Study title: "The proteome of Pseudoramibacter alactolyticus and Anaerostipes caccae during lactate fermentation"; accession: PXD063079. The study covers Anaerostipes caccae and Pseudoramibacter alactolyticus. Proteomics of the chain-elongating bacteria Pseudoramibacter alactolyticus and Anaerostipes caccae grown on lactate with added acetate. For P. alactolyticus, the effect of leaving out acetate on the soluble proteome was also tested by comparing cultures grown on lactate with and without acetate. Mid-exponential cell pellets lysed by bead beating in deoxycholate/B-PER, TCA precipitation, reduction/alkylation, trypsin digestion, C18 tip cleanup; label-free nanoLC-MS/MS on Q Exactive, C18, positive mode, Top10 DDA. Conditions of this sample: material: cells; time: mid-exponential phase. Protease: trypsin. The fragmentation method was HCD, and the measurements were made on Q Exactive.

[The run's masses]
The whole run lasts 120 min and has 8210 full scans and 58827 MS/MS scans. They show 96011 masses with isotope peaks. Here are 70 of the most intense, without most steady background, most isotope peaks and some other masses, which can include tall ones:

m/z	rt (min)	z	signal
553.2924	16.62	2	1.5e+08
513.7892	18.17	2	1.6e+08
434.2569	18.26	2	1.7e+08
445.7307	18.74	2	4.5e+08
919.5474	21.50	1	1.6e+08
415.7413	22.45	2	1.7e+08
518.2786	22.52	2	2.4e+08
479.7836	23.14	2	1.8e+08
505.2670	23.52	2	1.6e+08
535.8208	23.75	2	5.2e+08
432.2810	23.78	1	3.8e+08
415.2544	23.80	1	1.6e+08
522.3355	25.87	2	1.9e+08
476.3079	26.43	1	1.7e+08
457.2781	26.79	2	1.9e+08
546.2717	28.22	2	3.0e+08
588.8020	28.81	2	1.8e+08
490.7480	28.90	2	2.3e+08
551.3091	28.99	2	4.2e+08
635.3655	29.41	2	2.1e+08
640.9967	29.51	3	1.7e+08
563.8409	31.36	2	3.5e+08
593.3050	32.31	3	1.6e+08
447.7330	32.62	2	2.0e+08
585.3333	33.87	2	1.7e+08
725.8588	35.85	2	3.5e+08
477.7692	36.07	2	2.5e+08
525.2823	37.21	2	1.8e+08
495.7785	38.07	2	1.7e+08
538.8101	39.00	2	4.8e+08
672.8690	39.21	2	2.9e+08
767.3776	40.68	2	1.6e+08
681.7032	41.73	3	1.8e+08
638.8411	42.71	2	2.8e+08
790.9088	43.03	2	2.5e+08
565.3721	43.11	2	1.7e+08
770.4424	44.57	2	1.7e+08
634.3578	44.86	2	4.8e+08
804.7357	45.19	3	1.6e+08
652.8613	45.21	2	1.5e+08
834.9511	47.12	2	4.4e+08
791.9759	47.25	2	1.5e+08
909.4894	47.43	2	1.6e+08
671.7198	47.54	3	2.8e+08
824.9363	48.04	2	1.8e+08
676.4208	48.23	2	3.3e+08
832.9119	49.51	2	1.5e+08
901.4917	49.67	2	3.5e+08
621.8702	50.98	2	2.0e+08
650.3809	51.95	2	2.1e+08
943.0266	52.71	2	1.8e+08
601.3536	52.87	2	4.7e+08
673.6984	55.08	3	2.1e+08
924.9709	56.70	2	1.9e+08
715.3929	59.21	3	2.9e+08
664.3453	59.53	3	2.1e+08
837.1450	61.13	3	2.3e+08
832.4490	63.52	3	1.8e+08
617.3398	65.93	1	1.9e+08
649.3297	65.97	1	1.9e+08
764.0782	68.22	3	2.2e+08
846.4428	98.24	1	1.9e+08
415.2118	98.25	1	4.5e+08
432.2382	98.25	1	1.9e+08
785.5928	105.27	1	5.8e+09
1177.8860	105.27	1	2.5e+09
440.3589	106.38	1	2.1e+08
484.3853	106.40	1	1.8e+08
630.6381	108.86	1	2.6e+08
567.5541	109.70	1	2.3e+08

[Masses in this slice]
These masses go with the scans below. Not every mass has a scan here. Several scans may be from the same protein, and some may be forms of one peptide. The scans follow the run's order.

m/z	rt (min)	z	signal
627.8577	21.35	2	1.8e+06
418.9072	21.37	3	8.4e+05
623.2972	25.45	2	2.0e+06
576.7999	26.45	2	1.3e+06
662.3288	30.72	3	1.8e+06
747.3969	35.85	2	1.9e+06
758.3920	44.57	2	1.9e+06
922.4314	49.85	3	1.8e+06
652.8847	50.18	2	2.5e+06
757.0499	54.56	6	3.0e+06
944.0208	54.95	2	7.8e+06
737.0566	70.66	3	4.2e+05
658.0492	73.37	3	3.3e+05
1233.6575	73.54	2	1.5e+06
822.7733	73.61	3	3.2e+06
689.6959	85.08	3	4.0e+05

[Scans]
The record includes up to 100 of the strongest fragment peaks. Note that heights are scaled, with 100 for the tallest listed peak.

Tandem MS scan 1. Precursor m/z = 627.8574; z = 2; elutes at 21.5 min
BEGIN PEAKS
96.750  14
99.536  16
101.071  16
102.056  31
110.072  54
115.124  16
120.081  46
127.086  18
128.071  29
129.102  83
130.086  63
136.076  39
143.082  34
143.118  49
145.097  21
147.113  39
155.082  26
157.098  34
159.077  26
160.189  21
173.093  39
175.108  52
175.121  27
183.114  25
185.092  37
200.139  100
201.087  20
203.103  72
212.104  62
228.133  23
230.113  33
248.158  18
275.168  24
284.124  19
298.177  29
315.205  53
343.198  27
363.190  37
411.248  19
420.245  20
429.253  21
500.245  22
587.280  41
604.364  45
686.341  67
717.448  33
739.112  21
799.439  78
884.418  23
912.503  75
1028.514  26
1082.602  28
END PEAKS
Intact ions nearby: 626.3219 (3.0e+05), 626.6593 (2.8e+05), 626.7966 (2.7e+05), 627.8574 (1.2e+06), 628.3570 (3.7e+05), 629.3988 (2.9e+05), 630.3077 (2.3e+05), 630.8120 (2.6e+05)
Call: ATGILIVSHSEK
Assignment confidence: almost certain
Runners-up: none
Ions assigned: 129.102 (y1-18); 799.439 (y7); 912.503 (y8); 686.341 (y6); 130.086 (y1-17); 212.104 (b3-18); 110.072 (imm H); 315.205 (a4); 587.280 (y5); 173.093 (b2); 147.113 (y1); 363.190 (y3); 230.113 (b3); 102.056 (imm E); 1082.602 (y10); 343.198 (b4); 155.082 (b2-18); 500.245 (y4); 145.097 (a2)

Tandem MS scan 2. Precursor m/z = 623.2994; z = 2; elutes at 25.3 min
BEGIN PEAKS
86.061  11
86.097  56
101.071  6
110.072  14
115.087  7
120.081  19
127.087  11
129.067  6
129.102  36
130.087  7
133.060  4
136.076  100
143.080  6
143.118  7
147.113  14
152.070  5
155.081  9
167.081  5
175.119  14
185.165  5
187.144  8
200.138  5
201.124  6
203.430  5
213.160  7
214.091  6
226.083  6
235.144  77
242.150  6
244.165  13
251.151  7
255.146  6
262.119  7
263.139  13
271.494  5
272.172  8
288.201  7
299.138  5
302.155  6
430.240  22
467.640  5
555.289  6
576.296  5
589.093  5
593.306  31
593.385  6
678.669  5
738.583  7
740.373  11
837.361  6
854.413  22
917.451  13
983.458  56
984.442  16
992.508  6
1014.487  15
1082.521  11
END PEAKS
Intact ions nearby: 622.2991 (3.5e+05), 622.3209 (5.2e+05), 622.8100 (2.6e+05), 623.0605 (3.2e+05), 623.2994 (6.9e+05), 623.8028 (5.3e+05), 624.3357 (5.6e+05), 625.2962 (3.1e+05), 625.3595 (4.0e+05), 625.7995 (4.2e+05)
Call: YVENFYGTPR
Assignment confidence: almost certain
Runners-up: none
Ions assigned: 136.076 (imm Y); 235.144 (a2); 983.458 (y8); 593.306 (y5); 854.413 (y7); 430.240 (y4); 120.081 (imm F); 175.119 (y1); 263.139 (b2); 1082.521 (y9); 740.373 (y6); 272.172 (y2); 262.119 (NF internal); 255.146 (y2-17)

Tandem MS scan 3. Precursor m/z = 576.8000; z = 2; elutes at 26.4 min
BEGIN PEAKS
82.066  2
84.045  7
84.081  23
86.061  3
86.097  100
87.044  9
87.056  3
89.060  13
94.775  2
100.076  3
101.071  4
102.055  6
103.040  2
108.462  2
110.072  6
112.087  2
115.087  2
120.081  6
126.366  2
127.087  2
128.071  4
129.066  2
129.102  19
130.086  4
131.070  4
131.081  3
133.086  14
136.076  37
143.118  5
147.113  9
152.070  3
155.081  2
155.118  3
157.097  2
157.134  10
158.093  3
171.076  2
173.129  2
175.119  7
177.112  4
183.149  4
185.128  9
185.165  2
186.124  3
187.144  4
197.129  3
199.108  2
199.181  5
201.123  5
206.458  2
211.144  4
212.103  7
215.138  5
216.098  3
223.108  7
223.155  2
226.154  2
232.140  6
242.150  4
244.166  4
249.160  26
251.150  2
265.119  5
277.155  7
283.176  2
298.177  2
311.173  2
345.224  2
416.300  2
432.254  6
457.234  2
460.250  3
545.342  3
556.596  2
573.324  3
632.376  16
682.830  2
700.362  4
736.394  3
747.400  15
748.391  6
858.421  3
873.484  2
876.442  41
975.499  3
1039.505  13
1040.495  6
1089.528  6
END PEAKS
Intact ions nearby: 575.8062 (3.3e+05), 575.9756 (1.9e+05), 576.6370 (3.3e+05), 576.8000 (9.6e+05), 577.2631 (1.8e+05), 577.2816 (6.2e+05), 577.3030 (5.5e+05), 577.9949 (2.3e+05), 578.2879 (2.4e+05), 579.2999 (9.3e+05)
Call: IYEDSLSGIR
Assignment confidence: almost certain
Runners-up: none
Ions assigned: 86.097 (imm L/I); 876.442 (y8); 136.076 (imm Y); 249.160 (a2); 632.376 (y6); 747.400 (y7); 1039.505 (y9); 175.119 (y1); 277.155 (b2); 84.045 (imm E-18); 102.055 (imm E); 432.254 (y4); 201.123 (SL internal); 858.421 (y8-18); 158.093 (y1-17); 545.342 (y5); 173.129 (SL-28 internal); 345.224 (y3); 112.087 (imm R-17)

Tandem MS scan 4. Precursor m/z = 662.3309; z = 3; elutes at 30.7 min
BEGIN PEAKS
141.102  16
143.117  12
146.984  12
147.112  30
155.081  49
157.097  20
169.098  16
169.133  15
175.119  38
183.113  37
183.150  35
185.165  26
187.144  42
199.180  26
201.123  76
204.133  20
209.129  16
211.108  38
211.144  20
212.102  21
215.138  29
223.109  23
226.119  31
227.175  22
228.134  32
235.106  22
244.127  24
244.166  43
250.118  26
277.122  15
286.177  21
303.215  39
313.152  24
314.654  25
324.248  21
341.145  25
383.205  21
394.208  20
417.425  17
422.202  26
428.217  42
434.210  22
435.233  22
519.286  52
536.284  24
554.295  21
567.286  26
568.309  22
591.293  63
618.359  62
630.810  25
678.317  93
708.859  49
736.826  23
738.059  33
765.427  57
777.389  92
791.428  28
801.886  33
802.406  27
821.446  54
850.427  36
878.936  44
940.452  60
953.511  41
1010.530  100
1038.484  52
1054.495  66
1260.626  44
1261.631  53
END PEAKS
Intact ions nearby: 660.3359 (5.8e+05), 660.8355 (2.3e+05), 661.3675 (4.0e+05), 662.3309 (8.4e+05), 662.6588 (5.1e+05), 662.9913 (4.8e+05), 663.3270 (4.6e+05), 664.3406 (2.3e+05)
Call: EVGPGEGVSYGSTFVTDRK
Assignment confidence: highly likely
Runners-up: none
Ions assigned: 1010.530 (y9); 201.123 (a2); 618.359 (y5); 765.427 (y6); 1261.631 (y11+i); 519.286 (y4); 708.859 (y13^2); 878.936 (y17^2); 1260.626 (y11); 953.511 (y8); 303.215 (y2); 211.108 (b2-18); 850.427 (y16^2); 801.886 (y15^2); 147.112 (y1); 422.202 (b5-18); 567.286 (y16^3); 630.810 (y11^2); 341.145 (GPGE internal); 212.102 (GPG internal)

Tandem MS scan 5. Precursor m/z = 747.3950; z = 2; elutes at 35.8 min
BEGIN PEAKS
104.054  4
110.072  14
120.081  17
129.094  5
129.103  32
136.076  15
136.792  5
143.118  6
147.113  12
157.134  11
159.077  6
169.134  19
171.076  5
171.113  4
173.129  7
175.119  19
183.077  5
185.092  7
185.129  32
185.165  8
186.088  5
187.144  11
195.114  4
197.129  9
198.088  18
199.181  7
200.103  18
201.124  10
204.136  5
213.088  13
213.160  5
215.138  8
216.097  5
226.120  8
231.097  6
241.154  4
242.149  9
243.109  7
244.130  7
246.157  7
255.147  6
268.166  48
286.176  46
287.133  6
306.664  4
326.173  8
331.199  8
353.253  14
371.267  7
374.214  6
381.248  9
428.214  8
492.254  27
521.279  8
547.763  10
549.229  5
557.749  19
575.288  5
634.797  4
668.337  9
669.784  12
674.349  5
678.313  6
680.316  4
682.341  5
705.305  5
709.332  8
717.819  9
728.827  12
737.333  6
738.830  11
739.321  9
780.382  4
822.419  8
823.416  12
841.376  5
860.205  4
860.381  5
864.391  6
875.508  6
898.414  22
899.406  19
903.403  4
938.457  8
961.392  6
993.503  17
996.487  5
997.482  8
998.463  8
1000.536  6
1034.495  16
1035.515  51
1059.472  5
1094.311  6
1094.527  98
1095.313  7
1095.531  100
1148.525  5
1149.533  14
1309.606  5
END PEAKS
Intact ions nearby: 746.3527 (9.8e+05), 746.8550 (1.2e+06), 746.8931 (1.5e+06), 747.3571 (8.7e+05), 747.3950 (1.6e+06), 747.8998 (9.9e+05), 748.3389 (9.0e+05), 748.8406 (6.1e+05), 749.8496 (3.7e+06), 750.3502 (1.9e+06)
Call: IATIPVGYADGYPR at M+1
Assignment confidence: almost certain
Runners-up: none
Ions assigned: 1095.531 (y10+i); 1094.527 (y10); 268.166 (b3-18); 286.176 (b3); 185.129 (b2); 492.254 (y4); 898.414 (y8); 175.119 (y1); 136.076 (imm Y); 157.134 (a2); 547.763 (y10^2); 381.248 (b4-18); 997.482 (y9); 255.147 (y2-17); 678.313 (y6); 841.376 (y7)

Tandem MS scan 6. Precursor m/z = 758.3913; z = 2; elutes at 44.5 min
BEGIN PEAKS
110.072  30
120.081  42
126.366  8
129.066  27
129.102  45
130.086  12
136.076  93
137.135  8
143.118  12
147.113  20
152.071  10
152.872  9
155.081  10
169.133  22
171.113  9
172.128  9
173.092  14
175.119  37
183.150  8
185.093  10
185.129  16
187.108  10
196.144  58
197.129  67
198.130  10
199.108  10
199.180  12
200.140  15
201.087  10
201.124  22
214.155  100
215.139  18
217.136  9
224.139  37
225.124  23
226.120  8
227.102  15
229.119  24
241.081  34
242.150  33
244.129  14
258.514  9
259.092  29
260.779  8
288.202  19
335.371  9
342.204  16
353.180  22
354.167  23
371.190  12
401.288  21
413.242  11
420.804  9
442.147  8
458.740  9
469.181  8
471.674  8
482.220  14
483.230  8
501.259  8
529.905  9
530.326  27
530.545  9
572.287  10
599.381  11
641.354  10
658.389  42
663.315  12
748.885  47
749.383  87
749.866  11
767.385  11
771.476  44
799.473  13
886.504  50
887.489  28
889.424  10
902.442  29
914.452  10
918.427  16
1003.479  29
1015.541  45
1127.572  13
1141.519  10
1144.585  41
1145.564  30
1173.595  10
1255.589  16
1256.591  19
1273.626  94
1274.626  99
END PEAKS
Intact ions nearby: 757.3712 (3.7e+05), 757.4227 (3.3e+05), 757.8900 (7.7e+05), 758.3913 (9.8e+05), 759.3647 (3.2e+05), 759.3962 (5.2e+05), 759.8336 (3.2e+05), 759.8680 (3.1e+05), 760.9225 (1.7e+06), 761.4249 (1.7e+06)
Call: QIEEEDLQEILR at M+1
Assignment confidence: almost certain
Runners-up: none
Ions assigned: 214.155 (a2); 1274.626 (y10+i); 1273.626 (y10); 749.383 (parent-17^2); 886.504 (y7); 748.885 (parent-18^2); 1015.541 (y8); 771.476 (y6); 658.389 (y5); 1144.585 (y9); 224.139 (b2-18); 175.119 (y1); 241.081 (EE-18 internal); 242.150 (b2); 259.092 (EE internal); 530.326 (y4); 229.119 (DL internal); 354.167 (b3-17); 225.124 (b2-17); 201.124 (DL-28 internal); 353.180 (b3-18); 401.288 (y3); 288.202 (y2); 1256.591 (y10-17); 482.220 (b4-18); 1127.572 (y9-17); 371.190 (b3); 641.354 (y5-17)

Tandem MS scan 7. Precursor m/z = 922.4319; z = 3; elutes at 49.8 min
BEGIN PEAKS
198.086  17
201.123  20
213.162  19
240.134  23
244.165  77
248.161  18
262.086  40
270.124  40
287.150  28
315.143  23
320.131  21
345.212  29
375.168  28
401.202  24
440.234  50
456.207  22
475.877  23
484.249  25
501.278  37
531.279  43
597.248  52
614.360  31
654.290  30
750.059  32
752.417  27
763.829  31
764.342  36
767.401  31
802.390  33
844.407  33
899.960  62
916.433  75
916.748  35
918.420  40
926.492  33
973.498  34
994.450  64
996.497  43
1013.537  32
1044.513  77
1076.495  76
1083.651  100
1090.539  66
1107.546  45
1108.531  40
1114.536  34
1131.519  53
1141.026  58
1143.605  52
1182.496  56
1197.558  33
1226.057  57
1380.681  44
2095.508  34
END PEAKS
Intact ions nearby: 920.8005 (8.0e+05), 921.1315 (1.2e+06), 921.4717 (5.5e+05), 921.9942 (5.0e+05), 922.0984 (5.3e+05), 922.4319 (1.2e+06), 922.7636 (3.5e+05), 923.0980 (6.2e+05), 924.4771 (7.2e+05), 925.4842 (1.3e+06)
Call: QWGIEGDYAGIGHC[Carbamidomethyl]ILGYQDGETPK at M+1
Assignment confidence: highly likely
Runners-up: none
Ions assigned: 244.165 (y2); 916.433 (parent-17^3); 994.450 (y9); 1131.519 (y21-18^2); 1107.546 (y10); 531.279 (y5); 844.407 (y15^2); 763.829 (b14-18^2); 654.290 (b6-17); 345.212 (y3); 287.150 (a2); 315.143 (b2)

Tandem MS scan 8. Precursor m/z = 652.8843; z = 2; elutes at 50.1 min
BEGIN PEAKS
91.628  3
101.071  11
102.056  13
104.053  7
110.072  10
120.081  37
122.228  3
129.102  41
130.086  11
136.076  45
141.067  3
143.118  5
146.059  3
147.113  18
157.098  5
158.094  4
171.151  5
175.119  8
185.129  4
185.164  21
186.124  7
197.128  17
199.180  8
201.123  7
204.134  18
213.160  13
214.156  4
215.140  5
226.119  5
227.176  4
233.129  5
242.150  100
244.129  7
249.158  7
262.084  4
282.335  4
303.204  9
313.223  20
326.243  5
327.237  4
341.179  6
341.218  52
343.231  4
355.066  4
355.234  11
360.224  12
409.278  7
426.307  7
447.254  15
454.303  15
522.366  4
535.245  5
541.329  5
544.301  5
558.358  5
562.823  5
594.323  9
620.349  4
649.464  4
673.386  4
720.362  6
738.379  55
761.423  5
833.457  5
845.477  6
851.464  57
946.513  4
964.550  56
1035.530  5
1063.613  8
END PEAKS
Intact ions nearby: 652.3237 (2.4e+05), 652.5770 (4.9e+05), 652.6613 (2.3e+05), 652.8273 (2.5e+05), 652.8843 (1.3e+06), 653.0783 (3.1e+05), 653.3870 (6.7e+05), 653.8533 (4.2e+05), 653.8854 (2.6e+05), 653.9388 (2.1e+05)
Call: GALVILSGFSGVGK
Assignment confidence: almost certain
Runners-up: none
Ions assigned: 242.150 (b3); 851.464 (y9); 964.550 (y10); 738.379 (y8); 341.218 (b4); 129.102 (y1-18); 120.081 (imm F); 185.164 (LV-28 internal); 313.223 (a4); 147.113 (y1); 204.134 (y2); 447.254 (y5); 454.303 (b5); 213.160 (LV internal); 360.224 (y4); 130.086 (y1-17); 101.071 (a2); 303.204 (y3); 594.323 (y6); 1063.613 (y11); 199.180 (IL-28 internal); 201.123 (LS internal); 244.129 (SGV internal); 426.307 (a5); 186.124 (y2-18); 720.362 (y8-18); 833.457 (y9-18); 226.119 (SGV-18 internal); 157.098 (GV internal); 326.243 (LVI internal); 227.176 (IL internal); 214.156 (a3); 185.129 (AL internal)

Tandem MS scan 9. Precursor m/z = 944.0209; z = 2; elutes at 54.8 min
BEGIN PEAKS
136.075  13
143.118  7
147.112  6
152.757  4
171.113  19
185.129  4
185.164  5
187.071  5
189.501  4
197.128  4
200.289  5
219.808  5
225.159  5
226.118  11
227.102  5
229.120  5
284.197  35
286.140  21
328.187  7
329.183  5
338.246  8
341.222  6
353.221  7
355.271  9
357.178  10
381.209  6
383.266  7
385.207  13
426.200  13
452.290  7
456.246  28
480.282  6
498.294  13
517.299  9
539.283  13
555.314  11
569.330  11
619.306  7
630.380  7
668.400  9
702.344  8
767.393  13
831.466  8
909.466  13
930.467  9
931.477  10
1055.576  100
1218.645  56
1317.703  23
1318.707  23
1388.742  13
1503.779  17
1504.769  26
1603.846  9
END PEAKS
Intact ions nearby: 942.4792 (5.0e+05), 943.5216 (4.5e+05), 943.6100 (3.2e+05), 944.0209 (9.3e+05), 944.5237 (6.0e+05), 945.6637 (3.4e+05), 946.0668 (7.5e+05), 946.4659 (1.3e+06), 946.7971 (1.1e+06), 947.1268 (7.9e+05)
Call: LGLVGGLSYQDILTYFK
Assignment confidence: more likely than not
Runners-up: none
Ions assigned: 284.197 (b3); 1504.769 (y13); 171.113 (b2); 136.075 (imm Y); 1603.846 (y14); 355.271 (a4); 143.118 (a2); 383.266 (b4); 147.112 (y1)

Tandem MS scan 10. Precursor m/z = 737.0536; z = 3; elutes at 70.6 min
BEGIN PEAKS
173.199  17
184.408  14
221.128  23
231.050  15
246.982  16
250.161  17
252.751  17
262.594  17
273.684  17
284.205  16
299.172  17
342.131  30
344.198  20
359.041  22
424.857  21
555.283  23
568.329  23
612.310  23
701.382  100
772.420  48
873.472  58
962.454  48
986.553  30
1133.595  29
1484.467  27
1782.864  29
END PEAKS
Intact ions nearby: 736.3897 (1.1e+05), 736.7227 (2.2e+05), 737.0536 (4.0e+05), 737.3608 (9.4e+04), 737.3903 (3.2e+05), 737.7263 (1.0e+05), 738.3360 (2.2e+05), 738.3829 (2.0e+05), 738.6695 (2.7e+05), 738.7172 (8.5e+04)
Call: EQYEDALLIFITAPSAGEIK at M+1
Assignment confidence: highly likely
Runners-up: none
Ions assigned: 701.382 (y7); 873.472 (y9); 962.454 (b8); 772.420 (y8); 986.553 (y10)

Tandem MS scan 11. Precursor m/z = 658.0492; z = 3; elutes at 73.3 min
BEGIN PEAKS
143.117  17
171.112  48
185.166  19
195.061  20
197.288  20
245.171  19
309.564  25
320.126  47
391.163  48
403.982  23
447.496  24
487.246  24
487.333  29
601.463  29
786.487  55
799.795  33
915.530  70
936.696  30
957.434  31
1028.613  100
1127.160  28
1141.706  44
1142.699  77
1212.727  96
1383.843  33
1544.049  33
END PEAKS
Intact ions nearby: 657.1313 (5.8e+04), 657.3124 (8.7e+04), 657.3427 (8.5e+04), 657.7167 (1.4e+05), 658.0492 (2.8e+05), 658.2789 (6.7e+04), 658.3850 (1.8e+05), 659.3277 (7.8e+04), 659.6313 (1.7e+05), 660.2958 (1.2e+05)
Call: IGVDGFAVAIIEEGIALRK at M+1
Assignment confidence: highly likely
Runners-up: none
Ions assigned: 1028.613 (y9); 1212.727 (y11); 915.530 (y8); 786.487 (y7); 171.112 (b2); 391.163 (DGFA internal); 320.126 (DGF internal); 1141.706 (y10); 487.333 (y4); 143.117 (a2)

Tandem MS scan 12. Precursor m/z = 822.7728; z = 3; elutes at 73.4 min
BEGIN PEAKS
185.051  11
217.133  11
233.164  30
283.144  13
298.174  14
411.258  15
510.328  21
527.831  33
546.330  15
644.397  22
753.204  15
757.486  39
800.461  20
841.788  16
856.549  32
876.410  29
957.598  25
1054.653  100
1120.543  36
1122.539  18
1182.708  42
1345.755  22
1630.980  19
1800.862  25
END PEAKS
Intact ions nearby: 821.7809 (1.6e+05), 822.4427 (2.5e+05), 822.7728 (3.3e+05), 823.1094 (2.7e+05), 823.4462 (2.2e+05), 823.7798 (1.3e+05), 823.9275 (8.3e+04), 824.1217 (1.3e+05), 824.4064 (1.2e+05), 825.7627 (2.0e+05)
Call: FLGNESIDPFYGAPTVIVVLADK at M+1
Assignment confidence: highly likely
Runners-up: none
Ions assigned: 1054.653 (y10); 1182.708 (y12); 757.486 (y7); 1120.543 (b10); 527.831 (y10^2); 856.549 (y8); 233.164 (a2); 876.410 (b8); 957.598 (y9); 644.397 (y6); 1345.755 (y13); 510.328 (PTVIV internal); 411.258 (PTVI internal); 298.174 (PTV internal)

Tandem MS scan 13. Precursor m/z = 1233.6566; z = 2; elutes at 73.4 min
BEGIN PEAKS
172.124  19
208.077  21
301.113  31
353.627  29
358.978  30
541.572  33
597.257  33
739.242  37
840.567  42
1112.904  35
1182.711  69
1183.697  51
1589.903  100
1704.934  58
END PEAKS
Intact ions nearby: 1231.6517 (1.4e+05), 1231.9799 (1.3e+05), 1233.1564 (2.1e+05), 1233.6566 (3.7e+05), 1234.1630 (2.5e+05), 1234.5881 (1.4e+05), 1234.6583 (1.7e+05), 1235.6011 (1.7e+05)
Call: FLGNESIDPFYGAPTVIVVLADK at M+1
Assignment confidence: about even
Runners-up: none
Ions assigned: 1589.903 (y15); 1182.711 (y12); 1704.934 (y16); 301.113 (GNE internal)

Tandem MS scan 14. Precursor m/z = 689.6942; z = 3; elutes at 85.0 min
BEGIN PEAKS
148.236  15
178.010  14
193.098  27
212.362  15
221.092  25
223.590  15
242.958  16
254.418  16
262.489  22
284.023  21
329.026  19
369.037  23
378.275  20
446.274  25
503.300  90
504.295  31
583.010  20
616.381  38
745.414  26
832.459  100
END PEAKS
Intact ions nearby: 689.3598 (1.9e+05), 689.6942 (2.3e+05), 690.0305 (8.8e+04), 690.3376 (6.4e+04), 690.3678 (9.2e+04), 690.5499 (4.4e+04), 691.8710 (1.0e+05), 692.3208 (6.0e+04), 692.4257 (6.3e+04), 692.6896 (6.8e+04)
Call: GYEETTVLDIISELGGLTR at M+1
Assignment confidence: highly likely
Runners-up: none
Ions assigned: 832.459 (y8); 503.300 (y5); 616.381 (y6); 193.098 (a2); 745.414 (y7); 446.274 (y4); 221.092 (b2)

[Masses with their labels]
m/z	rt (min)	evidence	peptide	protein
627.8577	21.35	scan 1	ATGILIVSHSEK	phosphoenolpyruvate--glycerone phosphotransferase (E6MH53)
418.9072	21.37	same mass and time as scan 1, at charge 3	ATGILIVSHSEK	phosphoenolpyruvate--glycerone phosphotransferase (E6MH53)
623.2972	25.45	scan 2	YVENFYGTPR	gmk
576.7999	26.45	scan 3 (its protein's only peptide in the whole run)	IYEDSLSGIR	Haloacid dehalogenase-like hydrolase (B0MDZ7) (rests on one peptide)
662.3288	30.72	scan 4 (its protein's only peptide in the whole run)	EVGPGEGVSYGSTFVTDRK	alr (rests on one peptide)
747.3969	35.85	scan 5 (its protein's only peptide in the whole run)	IATIPVGYADGYPR at M+1	alr (rests on one peptide)
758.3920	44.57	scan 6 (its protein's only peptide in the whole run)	QIEEEDLQEILR at M+1	Nitroreductase family protein (B0MJF9) (rests on one peptide)
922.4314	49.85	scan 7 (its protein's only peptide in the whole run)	QWGIEGDYAGIGHC[Carbamidomethyl]ILGYQDGETPK at M+1	Nitroreductase family protein (B0MJF9) (rests on one peptide)
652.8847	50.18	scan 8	GALVILSGFSGVGK	gmk
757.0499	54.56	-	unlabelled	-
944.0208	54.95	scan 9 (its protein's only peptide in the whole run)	LGLVGGLSYQDILTYFK (uncertain)	TraD/TraG TraM recognition site domain-containing protein (B0MF24), if the peptide is right (rests on one peptide)
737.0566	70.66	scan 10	EQYEDALLIFITAPSAGEIK at M+1	gmk
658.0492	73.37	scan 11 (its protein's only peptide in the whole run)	IGVDGFAVAIIEEGIALRK at M+1	alr (rests on one peptide)
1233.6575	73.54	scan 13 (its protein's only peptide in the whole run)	FLGNESIDPFYGAPTVIVVLADK at M+1 (uncertain)	Nitroreductase family protein (B0MJF9), if the peptide is right (rests on one peptide)
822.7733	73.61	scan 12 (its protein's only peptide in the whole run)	FLGNESIDPFYGAPTVIVVLADK at M+1	Nitroreductase family protein (B0MJF9) (rests on one peptide)
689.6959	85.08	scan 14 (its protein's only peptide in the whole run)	GYEETTVLDIISELGGLTR at M+1	Transcriptional regulator, TetR family (B0MDE2) (rests on one peptide)

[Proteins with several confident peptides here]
- Scans 2, 8 and 10: 3 peptides of Guanylate kinase (gmk, B0ME84, Anaerostipes caccae). These scans cover residues 4-17, 74-83 and 110-129 of its 204 residues.
- Scans 4, 5 and 11: 3 peptides of Alanine racemase (alr, B0MCI5, Anaerostipes caccae). These scans cover residues 56-74, 258-276 and 279-292 of its 388 residues.
- Scans 6, 7 and 12: 3 peptides of Nitroreductase family protein (ANACAC_03771, B0MJF9, Anaerostipes caccae). These scans cover residues 21-32, 67-89 and 137-161 of its 173 residues. Scan 13 may belong here too.